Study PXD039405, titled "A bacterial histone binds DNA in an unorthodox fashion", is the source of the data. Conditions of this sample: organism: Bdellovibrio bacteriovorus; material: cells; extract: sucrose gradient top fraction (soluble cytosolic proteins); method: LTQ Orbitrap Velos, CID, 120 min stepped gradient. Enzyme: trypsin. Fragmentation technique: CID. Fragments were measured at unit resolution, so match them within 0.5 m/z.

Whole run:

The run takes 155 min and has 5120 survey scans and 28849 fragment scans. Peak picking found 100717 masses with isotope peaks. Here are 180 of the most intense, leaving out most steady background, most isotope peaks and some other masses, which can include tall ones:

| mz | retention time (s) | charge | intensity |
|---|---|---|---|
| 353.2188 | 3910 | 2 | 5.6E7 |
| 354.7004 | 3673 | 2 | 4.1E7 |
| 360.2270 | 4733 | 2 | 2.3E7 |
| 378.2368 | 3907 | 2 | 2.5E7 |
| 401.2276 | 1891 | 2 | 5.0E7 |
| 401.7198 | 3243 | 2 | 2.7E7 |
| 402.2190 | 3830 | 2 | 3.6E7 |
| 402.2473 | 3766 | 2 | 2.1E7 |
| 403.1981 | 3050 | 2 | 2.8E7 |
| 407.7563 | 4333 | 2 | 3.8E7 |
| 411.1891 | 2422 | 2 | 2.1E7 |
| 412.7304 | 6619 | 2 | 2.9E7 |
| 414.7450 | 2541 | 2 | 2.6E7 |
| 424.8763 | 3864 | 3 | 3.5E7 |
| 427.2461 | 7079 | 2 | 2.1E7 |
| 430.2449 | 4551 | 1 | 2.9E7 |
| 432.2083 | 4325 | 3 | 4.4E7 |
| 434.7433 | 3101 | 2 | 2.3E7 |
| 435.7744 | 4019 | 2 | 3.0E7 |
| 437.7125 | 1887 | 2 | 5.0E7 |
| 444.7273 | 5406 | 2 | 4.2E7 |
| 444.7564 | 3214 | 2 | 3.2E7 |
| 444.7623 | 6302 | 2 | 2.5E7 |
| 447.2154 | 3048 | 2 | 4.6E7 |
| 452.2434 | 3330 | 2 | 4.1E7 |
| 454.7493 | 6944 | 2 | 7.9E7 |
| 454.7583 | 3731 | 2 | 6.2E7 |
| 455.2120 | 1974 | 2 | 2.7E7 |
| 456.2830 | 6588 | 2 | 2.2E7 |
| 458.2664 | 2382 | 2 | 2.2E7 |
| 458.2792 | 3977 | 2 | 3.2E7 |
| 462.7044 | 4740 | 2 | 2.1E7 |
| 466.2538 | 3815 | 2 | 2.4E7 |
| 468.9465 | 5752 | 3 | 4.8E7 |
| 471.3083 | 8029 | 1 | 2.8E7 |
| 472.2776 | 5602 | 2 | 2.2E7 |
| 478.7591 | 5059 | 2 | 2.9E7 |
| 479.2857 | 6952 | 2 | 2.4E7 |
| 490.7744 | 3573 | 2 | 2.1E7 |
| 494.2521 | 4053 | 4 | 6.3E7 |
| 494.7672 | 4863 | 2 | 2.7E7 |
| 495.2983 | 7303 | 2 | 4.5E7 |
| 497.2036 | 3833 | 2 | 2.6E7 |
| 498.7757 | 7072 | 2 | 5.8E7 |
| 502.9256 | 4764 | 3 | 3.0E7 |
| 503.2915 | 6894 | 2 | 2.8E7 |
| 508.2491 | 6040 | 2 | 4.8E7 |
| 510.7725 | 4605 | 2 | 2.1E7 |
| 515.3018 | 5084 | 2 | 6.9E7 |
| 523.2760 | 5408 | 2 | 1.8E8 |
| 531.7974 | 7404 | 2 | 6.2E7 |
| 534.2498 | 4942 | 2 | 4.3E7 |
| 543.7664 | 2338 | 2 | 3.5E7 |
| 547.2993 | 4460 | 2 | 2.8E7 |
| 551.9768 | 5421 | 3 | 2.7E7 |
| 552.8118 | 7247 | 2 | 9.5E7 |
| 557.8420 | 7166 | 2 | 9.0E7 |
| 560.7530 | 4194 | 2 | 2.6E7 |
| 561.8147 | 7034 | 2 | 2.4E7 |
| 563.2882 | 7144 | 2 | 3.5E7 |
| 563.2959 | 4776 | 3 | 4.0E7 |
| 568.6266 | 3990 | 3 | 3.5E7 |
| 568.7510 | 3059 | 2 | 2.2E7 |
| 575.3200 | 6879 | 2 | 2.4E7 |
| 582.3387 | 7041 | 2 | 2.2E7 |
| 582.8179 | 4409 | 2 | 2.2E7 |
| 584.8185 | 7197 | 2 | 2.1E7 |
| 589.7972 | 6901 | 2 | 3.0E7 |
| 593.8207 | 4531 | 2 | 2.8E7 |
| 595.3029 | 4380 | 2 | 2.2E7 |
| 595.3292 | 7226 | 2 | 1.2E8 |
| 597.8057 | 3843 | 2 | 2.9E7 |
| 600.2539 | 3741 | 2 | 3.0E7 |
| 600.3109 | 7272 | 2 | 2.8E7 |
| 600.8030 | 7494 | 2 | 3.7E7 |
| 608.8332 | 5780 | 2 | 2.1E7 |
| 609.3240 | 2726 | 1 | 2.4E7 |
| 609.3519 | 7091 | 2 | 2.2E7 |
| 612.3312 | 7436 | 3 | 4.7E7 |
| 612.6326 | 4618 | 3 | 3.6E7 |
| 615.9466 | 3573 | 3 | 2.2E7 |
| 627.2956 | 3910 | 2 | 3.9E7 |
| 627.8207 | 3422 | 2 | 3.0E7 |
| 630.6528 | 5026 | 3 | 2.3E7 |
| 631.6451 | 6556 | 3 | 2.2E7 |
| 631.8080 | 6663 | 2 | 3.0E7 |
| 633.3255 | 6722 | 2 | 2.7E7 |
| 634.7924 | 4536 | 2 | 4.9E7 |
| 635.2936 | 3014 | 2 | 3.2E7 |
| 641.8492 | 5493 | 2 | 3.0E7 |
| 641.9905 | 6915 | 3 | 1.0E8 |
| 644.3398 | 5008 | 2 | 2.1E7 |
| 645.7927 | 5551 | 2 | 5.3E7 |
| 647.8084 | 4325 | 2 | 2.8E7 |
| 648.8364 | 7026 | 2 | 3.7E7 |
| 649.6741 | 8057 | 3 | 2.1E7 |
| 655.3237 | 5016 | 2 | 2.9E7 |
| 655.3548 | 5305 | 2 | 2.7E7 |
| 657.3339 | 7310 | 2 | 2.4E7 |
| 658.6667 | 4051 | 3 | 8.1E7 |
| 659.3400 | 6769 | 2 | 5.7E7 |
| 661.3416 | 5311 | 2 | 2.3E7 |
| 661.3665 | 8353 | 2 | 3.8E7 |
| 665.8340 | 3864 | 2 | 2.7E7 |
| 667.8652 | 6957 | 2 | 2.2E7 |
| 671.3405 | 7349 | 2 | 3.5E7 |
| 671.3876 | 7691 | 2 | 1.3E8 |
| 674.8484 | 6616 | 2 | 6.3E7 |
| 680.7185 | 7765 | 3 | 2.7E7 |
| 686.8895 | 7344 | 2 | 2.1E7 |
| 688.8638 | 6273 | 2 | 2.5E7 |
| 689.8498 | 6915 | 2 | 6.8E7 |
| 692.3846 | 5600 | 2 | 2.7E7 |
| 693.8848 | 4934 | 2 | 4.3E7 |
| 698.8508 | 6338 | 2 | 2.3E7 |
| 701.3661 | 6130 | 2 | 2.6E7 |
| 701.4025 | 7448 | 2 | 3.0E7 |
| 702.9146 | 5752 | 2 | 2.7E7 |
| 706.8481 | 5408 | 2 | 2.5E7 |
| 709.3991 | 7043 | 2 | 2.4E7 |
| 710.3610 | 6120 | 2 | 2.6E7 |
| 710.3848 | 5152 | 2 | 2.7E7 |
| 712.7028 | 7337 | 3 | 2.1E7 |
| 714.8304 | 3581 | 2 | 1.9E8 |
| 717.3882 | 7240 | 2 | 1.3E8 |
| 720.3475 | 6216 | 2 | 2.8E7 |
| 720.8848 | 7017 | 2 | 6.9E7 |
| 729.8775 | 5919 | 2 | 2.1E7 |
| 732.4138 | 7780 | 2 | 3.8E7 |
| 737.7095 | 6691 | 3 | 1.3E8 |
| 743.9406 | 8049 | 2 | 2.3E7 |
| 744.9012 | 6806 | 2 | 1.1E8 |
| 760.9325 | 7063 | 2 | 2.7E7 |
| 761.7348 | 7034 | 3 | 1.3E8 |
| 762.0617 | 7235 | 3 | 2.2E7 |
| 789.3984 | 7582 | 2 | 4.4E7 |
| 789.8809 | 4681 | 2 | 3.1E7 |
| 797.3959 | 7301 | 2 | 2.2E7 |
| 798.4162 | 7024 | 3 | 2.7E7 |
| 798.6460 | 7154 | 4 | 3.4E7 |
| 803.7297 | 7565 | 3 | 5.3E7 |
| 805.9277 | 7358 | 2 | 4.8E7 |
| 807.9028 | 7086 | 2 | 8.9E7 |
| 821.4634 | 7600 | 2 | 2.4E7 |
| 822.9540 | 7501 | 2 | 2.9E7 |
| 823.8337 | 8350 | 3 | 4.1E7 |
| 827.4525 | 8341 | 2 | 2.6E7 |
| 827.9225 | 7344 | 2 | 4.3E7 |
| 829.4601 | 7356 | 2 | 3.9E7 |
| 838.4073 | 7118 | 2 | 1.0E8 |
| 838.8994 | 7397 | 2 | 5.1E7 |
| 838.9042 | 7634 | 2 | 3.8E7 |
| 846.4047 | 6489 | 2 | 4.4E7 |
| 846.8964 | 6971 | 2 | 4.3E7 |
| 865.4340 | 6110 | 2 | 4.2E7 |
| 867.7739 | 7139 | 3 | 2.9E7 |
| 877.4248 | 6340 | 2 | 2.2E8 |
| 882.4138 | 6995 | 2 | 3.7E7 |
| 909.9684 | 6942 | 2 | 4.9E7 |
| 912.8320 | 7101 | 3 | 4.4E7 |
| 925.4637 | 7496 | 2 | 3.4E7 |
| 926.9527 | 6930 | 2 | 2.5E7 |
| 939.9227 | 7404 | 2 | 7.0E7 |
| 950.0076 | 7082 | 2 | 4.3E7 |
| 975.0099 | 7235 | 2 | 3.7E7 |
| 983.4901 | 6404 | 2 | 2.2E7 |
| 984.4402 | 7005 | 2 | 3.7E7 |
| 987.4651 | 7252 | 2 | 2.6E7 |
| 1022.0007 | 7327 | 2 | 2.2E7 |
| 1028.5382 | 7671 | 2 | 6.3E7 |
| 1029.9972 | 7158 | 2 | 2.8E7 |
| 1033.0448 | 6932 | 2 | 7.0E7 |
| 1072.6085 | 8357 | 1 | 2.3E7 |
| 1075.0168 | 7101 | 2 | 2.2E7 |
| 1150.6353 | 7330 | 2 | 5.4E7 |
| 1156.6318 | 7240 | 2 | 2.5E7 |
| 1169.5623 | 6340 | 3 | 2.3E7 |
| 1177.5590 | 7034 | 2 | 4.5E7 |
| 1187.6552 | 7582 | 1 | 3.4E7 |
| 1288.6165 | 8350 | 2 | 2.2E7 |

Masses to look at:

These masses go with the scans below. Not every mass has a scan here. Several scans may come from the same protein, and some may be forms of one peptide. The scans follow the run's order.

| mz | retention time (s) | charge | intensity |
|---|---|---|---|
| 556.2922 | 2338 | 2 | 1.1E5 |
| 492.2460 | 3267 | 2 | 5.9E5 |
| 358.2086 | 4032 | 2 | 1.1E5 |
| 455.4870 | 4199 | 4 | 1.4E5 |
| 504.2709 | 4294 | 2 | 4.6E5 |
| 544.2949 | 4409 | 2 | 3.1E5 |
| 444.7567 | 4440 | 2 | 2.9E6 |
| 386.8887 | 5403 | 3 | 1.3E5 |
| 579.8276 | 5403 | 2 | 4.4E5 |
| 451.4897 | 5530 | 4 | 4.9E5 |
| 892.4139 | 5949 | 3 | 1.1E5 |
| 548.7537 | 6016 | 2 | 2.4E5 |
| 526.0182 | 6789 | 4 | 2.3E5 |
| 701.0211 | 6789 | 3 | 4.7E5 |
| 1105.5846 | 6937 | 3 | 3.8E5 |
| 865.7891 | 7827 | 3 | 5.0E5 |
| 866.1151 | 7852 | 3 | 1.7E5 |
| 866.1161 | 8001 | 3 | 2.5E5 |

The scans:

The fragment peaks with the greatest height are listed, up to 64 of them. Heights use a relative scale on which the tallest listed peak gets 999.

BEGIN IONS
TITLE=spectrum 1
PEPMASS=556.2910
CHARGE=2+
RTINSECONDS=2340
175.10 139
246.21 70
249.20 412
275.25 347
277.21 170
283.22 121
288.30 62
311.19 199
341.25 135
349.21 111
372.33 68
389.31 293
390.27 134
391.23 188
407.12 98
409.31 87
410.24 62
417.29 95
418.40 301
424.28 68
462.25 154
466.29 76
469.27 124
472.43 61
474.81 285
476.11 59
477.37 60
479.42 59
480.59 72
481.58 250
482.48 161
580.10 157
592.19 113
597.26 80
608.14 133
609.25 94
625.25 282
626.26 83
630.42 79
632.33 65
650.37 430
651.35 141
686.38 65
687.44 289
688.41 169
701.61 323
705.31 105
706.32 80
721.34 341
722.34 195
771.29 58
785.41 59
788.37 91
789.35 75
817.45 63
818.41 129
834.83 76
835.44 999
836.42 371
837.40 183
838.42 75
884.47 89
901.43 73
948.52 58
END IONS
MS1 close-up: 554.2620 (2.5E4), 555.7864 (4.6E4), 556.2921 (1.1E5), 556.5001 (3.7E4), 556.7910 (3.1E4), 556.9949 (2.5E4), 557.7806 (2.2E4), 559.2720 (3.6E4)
Identified fragments:
- y2, 275.25
- y3, 390.27
- y5, 650.37
- y6, 721.34
- y7, 835.44
- y7^2, 418.40
- b2, 277.21
- b3, 391.23
- b4, 462.25
- b5, 625.25
- y3-H2O, 372.33
- y4-H2O, 469.27
- y5-H2O, 632.33
- y7-H2O, 817.45
- y7-NH3, 818.41
- b6-NH3, 705.31
- a2, 249.20
- a5, 597.26
- b5 13C, 626.26
- y5 13C, 651.35
- y7 13C, 836.42
Plausible peptides:
#1 YLNAYPDKK (confidence 0.99)
From: Fused isobutyryl-CoA mutase (icmF, Q6MLZ8)

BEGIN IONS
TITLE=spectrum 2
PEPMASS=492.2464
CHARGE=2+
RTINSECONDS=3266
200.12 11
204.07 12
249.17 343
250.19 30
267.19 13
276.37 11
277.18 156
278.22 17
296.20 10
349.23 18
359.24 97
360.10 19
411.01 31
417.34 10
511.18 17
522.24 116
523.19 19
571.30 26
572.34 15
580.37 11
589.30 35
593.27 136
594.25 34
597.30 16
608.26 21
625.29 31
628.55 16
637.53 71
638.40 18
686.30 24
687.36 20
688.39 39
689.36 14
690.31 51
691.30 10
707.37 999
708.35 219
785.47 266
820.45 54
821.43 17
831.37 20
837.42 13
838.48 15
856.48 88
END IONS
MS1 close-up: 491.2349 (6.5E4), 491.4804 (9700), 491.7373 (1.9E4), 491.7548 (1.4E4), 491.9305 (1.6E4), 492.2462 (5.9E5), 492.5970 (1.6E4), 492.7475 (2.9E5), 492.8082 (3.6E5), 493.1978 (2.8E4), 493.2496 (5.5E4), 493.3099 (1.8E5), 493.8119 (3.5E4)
Against scan 1, this peptide measures about 128.09 Da lighter. Recurring here: scan 1's b2 and b5. Shifted by that mass: that scan's y5 to 522.24 (y4 here), y6 to 593.27 (y5 here), y7 to 707.37 (y6 here).
Identified fragments:
- y3, 359.24
- y4, 522.24
- y5, 593.27
- y6, 707.37
- y7^2, 411.01
- b2, 277.18
- b5, 625.29
- b7, 837.42
- y6-NH3, 690.31
- b5-NH3, 608.26
- a2, 249.17
- y3 13C, 360.10
- y4 13C, 523.19
- y5 13C, 594.25
- y6-NH3 13C, 691.30
- y6 13C, 708.35
Plausible peptides:
#1 YLNAYPDK (confidence 0.98)
From: Fused isobutyryl-CoA mutase (icmF, Q6MLZ8)

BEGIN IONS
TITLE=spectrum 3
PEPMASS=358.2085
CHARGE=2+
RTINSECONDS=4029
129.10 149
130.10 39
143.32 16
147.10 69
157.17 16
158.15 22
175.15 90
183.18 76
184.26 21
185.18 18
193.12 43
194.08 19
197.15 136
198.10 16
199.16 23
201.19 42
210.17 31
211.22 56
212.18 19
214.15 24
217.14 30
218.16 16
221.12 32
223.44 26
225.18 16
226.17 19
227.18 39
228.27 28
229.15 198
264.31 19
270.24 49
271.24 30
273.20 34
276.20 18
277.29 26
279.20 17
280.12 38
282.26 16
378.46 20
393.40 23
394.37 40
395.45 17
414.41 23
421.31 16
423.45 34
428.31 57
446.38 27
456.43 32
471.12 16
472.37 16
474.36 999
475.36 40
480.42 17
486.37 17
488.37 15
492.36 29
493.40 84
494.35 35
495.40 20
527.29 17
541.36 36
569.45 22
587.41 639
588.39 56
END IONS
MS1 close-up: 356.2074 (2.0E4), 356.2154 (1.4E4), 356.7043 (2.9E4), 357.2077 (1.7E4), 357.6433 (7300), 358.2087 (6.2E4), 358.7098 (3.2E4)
Identified fragments:
- y1, 175.15
- y4, 474.36
- y5, 587.41
- b2, 129.10
- b5, 428.31
- b6, 541.36
- y1-NH3, 158.15
- y2-H2O, 270.24
- y5-H2O, 569.45
- a3, 214.15
- y4 13C, 475.36
- y5 13C, 588.39
Plausible peptides:
#1 GALDALR (confidence 0.50)
From: Fused isobutyryl-CoA mutase (icmF, Q6MLZ8), if the peptide is right

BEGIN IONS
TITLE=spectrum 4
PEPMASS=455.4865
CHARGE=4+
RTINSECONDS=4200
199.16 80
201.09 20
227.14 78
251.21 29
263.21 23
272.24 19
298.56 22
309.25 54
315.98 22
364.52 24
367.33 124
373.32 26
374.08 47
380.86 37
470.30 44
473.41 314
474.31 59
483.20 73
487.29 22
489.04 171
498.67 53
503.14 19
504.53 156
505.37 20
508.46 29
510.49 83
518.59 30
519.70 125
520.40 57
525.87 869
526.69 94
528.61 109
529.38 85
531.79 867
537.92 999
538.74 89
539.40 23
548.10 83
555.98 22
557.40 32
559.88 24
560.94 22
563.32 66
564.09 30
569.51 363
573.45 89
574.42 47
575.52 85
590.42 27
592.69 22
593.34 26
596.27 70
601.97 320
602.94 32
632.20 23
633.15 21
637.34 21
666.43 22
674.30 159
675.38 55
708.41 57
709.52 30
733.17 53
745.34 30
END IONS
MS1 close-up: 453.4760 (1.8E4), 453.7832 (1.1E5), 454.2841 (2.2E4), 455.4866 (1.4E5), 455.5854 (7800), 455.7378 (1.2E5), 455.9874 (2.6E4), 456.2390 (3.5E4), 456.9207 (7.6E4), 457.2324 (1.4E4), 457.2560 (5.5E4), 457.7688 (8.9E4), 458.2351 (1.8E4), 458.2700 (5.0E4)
Identified fragments:
- y4, 483.20
- y5, 596.27
- y6^2, 367.33
- y8^2, 473.41
- y9^2, 537.92
- y10^2, 573.45
- y11^2, 601.97
- y13^3, 489.04
- y14^3, 531.79
- y15^3, 569.51
- b2, 227.14
- b4, 470.30
- b6, 674.30
- b7, 745.34
- a2, 199.16
Plausible peptides:
#1 ILQDM(+15.99)GAEVIHLGHNR (confidence 0.99)
From: Fused isobutyryl-CoA mutase (icmF, Q6MLZ8)

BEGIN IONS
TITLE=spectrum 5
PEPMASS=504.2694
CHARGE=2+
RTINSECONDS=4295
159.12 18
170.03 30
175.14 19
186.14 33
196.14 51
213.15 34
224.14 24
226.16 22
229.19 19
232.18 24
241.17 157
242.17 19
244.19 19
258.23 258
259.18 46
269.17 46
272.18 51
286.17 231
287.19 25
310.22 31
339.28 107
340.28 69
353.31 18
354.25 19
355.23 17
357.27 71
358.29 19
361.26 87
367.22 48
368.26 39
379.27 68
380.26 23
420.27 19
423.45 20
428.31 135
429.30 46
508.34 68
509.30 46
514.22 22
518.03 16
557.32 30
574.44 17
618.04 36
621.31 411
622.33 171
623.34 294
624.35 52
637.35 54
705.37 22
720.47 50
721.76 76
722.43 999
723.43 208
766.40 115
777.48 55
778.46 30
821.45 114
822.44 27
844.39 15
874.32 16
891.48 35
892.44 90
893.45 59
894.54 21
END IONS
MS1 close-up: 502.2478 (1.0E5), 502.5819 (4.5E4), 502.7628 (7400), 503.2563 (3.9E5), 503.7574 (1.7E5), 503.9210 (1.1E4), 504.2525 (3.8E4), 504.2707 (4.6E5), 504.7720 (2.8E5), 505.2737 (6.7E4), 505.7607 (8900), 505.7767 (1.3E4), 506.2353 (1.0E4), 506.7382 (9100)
Identified fragments:
- y2, 310.22
- y5, 623.34
- y6, 722.43
- y7, 821.45
- b2, 286.17
- y6-NH3, 705.37
- b3-H2O, 367.22
- a2, 258.23
- a3, 357.27
- y5 13C, 624.35
- y6 13C, 723.43
- y7 13C, 822.44
Plausible peptides:
#1 WVVNAQYK (confidence 0.99)
From: Fused isobutyryl-CoA mutase (icmF, Q6MLZ8)

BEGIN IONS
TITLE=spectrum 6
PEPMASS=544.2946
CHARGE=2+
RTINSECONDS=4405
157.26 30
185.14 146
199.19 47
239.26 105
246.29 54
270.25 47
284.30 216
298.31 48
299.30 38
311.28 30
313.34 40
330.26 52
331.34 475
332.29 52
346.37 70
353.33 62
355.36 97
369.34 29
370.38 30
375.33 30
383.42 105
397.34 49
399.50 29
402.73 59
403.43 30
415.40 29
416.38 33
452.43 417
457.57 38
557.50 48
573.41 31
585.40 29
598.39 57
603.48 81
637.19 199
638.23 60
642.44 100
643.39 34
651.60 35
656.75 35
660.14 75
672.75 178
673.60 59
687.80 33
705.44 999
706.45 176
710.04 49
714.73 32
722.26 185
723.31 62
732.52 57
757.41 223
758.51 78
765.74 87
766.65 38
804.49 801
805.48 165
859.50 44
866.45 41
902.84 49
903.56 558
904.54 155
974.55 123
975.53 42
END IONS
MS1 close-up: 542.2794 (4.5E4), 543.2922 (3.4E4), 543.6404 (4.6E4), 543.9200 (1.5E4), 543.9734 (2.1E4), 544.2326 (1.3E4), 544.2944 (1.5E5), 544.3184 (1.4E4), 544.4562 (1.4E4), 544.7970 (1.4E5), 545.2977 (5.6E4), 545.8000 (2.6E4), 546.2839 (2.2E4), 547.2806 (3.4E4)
Identified fragments:
- y3, 331.34
- y6, 705.44
- y6^2, 353.33
- y7, 804.49
- y8, 903.56
- y8^2, 452.43
- y9, 974.55
- b2, 185.14
- b3, 284.30
- b4, 383.42
- b6, 642.44
- b7, 757.41
- y3-H2O, 313.34
- a2, 157.26
- a4, 355.36
- b6 13C, 643.39
- y6 13C, 706.45
- b7 13C, 758.51
- y7 13C, 805.48
- y8 13C, 904.54
- y9 13C, 975.53
Plausible peptides:
#1 IAVVC(+57.02)VDPSK (confidence 0.99)
From: Fused isobutyryl-CoA mutase (icmF, Q6MLZ8)

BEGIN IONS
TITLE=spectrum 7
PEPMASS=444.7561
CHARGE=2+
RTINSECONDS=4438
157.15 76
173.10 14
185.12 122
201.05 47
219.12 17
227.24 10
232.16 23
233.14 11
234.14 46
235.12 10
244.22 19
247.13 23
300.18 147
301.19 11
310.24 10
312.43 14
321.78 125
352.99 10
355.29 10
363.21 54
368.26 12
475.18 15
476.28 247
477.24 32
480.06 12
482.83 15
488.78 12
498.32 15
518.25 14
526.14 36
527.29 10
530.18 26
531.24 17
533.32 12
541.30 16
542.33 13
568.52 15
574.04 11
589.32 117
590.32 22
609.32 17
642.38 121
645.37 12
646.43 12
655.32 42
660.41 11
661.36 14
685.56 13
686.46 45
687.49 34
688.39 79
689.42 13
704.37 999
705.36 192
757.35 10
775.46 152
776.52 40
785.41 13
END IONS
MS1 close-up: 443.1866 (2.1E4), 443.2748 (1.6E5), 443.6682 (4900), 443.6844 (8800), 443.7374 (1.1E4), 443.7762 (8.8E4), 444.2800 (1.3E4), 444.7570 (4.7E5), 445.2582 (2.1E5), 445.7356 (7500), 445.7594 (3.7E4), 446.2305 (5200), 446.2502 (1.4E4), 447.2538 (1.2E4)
Identified fragments:
- y2, 234.14
- y3, 363.21
- y4, 476.28
- y5, 589.32
- y6, 704.37
- y7, 775.46
- b2, 185.12
- b3, 300.18
- b6, 655.32
- y6-H2O, 686.46
- a2, 157.15
- y4 13C, 477.24
- y5 13C, 590.32
- y6 13C, 705.36
- y7 13C, 776.52
Plausible peptides:
#1 LADILESK (confidence 0.99)
From: Fused isobutyryl-CoA mutase (icmF, Q6MLZ8)

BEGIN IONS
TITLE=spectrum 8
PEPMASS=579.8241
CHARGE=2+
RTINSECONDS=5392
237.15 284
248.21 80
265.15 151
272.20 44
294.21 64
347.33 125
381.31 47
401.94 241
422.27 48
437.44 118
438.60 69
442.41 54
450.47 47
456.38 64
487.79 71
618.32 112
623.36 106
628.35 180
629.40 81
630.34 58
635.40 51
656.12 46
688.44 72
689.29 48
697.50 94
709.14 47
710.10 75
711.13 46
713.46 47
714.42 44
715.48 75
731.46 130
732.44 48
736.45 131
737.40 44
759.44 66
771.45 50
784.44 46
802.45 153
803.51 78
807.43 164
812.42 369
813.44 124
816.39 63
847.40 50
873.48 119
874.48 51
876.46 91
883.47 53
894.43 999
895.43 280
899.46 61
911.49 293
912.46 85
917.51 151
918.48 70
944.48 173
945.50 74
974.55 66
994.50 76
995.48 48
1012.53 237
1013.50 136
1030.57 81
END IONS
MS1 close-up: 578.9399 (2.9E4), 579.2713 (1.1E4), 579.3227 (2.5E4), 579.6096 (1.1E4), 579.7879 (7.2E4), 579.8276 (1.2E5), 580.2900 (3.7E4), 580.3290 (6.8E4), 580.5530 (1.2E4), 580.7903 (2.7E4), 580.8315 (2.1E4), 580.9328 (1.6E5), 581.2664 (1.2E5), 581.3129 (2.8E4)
Identified fragments:
- y2, 248.21
- y3, 347.33
- y5, 618.32
- y6, 731.46
- y7, 802.45
- y7^2, 401.94
- y8, 917.51
- y9, 1030.57
- b7, 697.50
- b8, 812.42
- b9, 911.49
- b10, 1012.53
- y6-H2O, 713.46
- y8-H2O, 899.46
- b9-NH3, 894.43
- b10-H2O, 994.50
- a9, 883.47
- y6 13C, 732.44
- y7 13C, 803.51
- b8 13C, 813.44
- b9-NH3 13C, 895.43
- b9 13C, 912.46
- y8 13C, 918.48
- b10 13C, 1013.50
Plausible peptides:
#1 GALDALRDVTK (confidence 0.90)
From: Fused isobutyryl-CoA mutase (icmF, Q6MLZ8)

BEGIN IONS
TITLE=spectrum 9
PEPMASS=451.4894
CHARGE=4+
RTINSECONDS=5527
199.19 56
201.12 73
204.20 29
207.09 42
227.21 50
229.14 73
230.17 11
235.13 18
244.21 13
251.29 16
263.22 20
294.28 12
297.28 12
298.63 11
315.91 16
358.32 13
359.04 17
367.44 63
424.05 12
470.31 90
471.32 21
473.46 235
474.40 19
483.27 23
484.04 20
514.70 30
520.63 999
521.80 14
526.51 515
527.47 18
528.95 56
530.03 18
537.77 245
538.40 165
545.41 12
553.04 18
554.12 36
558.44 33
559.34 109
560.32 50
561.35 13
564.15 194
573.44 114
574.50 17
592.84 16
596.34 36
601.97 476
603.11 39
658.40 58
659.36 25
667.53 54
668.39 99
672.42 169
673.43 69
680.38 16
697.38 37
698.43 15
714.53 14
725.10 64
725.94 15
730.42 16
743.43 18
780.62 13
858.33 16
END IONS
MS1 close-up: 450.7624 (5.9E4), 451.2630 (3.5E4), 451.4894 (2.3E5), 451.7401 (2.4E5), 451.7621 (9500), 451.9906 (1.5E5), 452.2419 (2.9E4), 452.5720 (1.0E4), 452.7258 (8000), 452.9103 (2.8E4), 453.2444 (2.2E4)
Against scan 4, the neutral mass is about 15.99 Da lighter. The peaks in common include scan 4's b4, y4, y5, y6^2, y8^2, y9^2, y10^2 and y11^2. Shifted by that mass, divided by the ion's charge: that scan's b6 to 658.40, y14^3 to 526.51, y15^3 to 564.15.
Identified fragments:
- y4, 483.27
- y5, 596.34
- y6^2, 367.44
- y8^2, 473.46
- y9^2, 537.77
- y10^2, 573.44
- y11^2, 601.97
- y12^2, 667.53
- y13^2, 725.10
- y14^3, 526.51
- y15^3, 564.15
- b2, 227.21
- b4, 470.31
- b6, 658.40
- a2, 199.19
- b4 13C, 471.32
- b6 13C, 659.36
Plausible peptides:
#1 ILQDMGAEVIHLGHNR (confidence 0.99)
From: Fused isobutyryl-CoA mutase (icmF, Q6MLZ8)

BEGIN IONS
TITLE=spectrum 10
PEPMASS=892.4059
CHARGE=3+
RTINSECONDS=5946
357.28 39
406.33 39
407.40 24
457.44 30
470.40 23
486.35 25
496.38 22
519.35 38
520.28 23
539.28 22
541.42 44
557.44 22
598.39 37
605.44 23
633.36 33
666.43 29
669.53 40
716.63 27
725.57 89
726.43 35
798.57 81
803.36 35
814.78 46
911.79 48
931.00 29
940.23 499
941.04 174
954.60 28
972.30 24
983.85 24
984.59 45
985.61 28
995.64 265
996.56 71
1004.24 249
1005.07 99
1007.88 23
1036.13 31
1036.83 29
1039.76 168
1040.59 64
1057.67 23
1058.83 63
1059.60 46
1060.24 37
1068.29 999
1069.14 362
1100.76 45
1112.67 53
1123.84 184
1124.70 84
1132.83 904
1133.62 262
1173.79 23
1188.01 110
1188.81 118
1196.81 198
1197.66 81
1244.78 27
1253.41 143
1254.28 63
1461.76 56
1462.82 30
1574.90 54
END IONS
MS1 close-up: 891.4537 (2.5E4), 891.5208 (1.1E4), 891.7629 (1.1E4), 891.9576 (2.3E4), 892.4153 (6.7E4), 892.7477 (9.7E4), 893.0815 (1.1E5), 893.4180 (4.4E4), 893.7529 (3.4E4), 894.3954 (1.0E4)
Identified fragments:
- y3, 457.44
- y8, 984.59
- y9, 1112.67
- y12^2, 725.57
- y16^2, 940.23
- y17^2, 1004.24
- y18^2, 1039.76
- y19^2, 1068.29
- y20^2, 1132.83
- y21^2, 1196.81
- y22^2, 1253.41
- b5, 541.42
- b6, 598.39
- b7, 669.53
- y20-H2O^2 or y20-NH3^2, 1123.84
- y21-NH3^2 or y21-H2O^2, 1188.01
- y8 13C, 985.61
Plausible peptides:
#1 AVLQEGAQGVC(+57.02)ISSYQGGHM(+15.99)EYFK (confidence 0.90)
From: Fused isobutyryl-CoA mutase (icmF, Q6MLZ8)

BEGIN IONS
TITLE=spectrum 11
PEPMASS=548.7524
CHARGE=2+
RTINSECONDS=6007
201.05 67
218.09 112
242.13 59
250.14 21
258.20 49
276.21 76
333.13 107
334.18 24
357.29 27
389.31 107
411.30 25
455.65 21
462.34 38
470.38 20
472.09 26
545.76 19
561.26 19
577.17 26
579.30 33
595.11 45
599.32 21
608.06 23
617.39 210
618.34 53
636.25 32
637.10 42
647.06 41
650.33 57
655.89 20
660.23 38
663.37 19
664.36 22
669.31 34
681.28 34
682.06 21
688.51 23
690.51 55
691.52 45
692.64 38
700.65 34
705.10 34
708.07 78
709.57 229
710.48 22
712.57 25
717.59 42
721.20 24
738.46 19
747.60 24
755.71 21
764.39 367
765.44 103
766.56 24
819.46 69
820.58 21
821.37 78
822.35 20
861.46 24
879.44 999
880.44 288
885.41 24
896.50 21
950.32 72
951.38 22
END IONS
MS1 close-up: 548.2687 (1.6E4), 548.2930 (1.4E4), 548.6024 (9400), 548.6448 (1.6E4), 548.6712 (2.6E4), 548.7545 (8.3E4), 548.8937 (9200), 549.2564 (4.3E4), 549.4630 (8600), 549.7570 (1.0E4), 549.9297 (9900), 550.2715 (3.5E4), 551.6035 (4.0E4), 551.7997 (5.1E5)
Identified fragments:
- y2, 276.21
- y3, 389.31
- y5, 617.39
- y6, 764.39
- y7, 879.44
- b2, 218.09
- b3, 333.13
- b5, 595.11
- b7, 821.37
- b8, 950.32
- y2-H2O, 258.20
- y5-H2O, 599.32
- y7-H2O, 861.46
- b5-H2O, 577.17
- y5 13C, 618.34
- y6 13C, 765.44
- b7 13C, 822.35
- y7 13C, 880.44
- b8 13C, 951.38
Plausible peptides:
#1 GC(+57.02)DFDLLEK (confidence 0.50)
#2 GC(+57.02)DFDILEK (confidence 0.50)
Mass alone cannot separate the I and L versions.
From: Fused isobutyryl-CoA mutase (icmF, Q6MLZ8)

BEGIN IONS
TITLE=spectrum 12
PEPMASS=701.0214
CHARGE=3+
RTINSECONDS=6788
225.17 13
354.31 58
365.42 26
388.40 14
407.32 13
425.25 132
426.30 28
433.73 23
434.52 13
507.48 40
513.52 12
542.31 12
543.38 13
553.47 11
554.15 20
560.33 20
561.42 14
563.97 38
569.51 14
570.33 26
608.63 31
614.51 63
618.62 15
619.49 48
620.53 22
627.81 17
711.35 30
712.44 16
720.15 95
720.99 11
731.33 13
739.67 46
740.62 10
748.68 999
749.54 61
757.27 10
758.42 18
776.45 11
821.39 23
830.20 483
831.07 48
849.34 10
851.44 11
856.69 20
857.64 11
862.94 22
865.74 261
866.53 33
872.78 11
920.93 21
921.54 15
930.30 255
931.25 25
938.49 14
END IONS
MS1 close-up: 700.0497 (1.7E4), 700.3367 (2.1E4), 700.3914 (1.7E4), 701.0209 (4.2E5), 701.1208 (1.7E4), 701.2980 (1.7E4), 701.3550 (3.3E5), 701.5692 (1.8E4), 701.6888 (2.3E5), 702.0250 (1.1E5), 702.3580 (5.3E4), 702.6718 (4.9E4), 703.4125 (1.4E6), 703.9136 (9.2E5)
Identified fragments:
- y6^2, 365.42
- y7^2, 433.73
- y8^2, 507.48
- y9^2, 563.97
- y12^2, 720.15
- y13^2, 748.68
- y14^2, 830.20
- y15^2, 865.74
- y16^2, 930.30
- b3-H2O, 354.31
- b4-H2O, 425.25
- b4-H2O 13C, 426.30
Plausible peptides:
#1 ELEAYGIAQIFHPEDGRR (confidence 0.99)
From: Fused isobutyryl-CoA mutase (icmF, Q6MLZ8)

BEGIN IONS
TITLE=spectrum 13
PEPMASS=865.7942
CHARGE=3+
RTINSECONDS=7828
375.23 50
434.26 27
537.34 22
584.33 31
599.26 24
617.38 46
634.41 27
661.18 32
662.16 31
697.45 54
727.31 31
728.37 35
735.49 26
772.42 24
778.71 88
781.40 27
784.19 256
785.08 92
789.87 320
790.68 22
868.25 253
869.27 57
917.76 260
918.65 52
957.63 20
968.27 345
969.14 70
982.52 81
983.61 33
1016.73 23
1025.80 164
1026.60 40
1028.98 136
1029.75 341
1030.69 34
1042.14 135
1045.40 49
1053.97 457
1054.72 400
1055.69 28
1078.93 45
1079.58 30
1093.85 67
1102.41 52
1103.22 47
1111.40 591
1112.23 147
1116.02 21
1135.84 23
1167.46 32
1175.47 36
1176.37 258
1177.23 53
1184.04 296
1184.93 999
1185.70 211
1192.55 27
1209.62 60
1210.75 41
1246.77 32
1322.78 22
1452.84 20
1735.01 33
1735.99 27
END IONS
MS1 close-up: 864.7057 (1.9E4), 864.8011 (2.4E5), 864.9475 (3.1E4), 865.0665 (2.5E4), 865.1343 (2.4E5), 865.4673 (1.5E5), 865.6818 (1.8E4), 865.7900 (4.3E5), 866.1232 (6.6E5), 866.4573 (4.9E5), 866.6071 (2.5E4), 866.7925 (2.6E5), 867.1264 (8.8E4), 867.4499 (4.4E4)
Identified fragments:
- y5, 584.33
- y6, 697.45
- y9, 982.52
- y12, 1209.62
- y13, 1322.78
- y17, 1735.01
- y17^2, 868.25
- y18^2, 917.76
- y19^2, 968.27
- y20^2, 1025.80
- y21^2, 1053.97
- y22^2, 1111.40
- y23^2, 1184.93
- b3, 375.23
- b6, 661.18
- b10, 1045.40
- y23-H2O^3, 784.19
- y9 13C, 983.61
- y12 13C, 1210.75
- y17 13C, 1735.99
Plausible peptides:
#1 NIFNGDTVPSVELGVALTAIENGHK (confidence 0.90)
From: Fused isobutyryl-CoA mutase (icmF, Q6MLZ8)

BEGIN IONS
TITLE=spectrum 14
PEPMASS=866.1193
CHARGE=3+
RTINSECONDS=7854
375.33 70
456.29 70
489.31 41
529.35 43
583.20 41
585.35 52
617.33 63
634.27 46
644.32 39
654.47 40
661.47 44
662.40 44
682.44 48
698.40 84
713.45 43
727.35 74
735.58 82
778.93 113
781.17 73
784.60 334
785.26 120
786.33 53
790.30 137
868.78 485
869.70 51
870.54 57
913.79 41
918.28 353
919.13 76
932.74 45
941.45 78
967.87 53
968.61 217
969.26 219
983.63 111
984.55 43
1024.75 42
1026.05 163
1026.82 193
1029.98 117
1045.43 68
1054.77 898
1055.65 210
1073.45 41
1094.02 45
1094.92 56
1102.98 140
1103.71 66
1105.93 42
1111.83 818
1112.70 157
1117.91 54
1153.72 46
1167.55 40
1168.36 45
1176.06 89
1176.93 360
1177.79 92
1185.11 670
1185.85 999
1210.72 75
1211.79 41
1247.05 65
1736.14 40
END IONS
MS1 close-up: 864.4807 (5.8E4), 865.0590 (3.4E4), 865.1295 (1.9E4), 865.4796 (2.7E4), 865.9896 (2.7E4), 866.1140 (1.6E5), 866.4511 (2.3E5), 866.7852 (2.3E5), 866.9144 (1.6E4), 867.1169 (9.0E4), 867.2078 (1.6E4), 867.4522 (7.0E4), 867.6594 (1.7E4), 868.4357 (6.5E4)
Against scan 13, the neutral mass is about 0.98 Da heavier. The peaks in common include that scan's b3, b6, b10, y19^2, y20^2, y22^2 and y23^2.
Identified fragments:
- y4, 456.29
- y5, 585.35
- y6, 698.40
- y8, 870.54
- y9, 983.63
- y11, 1153.72
- y12, 1210.72
- y13^2, 662.40
- y17, 1736.14
- y17^2, 868.78
- y18^2, 918.28
- y19^2, 968.61
- y20^2, 1026.05
- y22^2, 1111.83
- y23^2, 1185.11
- b3, 375.33
- b4, 489.31
- b6, 661.47
- b10, 1045.43
- y22-H2O^3, 735.58
- y23-H2O^2, 1176.06
- y23-H2O^3, 784.60
- b5-NH3, 529.35
- b6-NH3, 644.32
- b14-H2O^2, 713.45
- y10 or y21^2, 1054.77
- y22-H2O^2 or y22-NH3^2, 1102.98
- y9 13C, 984.55
- y12 13C, 1211.79
Plausible peptides:
#1 NIFNGDTVPSVELGVALTAIEN(+0.98)GHK (confidence 0.95)
From: Fused isobutyryl-CoA mutase (icmF, Q6MLZ8)

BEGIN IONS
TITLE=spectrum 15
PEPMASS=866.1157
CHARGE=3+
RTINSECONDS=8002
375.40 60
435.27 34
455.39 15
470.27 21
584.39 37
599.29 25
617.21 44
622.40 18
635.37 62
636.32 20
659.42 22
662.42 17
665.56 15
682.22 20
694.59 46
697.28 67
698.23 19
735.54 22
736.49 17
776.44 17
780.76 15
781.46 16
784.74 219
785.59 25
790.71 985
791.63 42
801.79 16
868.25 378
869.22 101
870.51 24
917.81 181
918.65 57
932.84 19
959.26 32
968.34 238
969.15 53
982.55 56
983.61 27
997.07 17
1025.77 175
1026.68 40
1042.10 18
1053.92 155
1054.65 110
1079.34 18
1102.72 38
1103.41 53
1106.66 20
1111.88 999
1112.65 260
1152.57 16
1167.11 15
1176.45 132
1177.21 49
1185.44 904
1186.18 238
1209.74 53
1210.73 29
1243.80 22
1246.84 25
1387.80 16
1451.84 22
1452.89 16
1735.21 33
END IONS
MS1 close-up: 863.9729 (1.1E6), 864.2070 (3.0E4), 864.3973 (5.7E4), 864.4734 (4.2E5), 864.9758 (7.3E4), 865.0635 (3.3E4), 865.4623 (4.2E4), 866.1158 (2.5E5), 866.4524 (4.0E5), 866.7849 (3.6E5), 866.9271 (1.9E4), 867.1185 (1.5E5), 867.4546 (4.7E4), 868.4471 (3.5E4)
Identified fragments: no ion series assigned
Plausible peptides: no confident match

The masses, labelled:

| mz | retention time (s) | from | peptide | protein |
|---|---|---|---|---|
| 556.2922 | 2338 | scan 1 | YLNAYPDKK | icmF |
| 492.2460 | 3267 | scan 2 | YLNAYPDK | icmF |
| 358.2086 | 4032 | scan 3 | GALDALR (only a guess) | icmF, if the peptide is right |
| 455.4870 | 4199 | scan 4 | ILQDM(+15.99)GAEVIHLGHNR | icmF |
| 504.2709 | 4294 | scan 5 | WVVNAQYK | icmF |
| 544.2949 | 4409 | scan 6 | IAVVC(+57.02)VDPSK | icmF |
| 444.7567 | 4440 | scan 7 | LADILESK | icmF |
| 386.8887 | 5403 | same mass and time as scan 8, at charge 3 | GALDALRDVTK | icmF |
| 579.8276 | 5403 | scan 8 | GALDALRDVTK | icmF |
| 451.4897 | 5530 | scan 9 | ILQDMGAEVIHLGHNR | icmF |
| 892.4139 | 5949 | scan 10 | AVLQEGAQGVC(+57.02)ISSYQGGHM(+15.99)EYFK | icmF |
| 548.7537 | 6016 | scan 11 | GC(+57.02)DFDLLEK (I or L uncertain) | icmF |
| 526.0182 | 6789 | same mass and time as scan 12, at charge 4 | ELEAYGIAQIFHPEDGRR | icmF |
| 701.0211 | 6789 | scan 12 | ELEAYGIAQIFHPEDGRR | icmF |
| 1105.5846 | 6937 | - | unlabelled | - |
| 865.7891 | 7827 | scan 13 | NIFNGDTVPSVELGVALTAIENGHK | icmF |
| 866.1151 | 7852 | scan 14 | NIFNGDTVPSVELGVALTAIEN(+0.98)GHK | icmF |
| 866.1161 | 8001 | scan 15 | unlabelled | - |

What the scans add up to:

- Scans 1, 2, 4, 5, 6, 7, 8, 9, 10, 11, 12, 13 and 14: 11 peptides of Fused isobutyryl-CoA mutase (icmF, Q6MLZ8). These scans cover residues 31-46, 54-77, 108-125, 138-146, 155-179, 221-239, 350-360, 397-404 and 409-416 of its 1079 residues. Scan 3 may belong here too.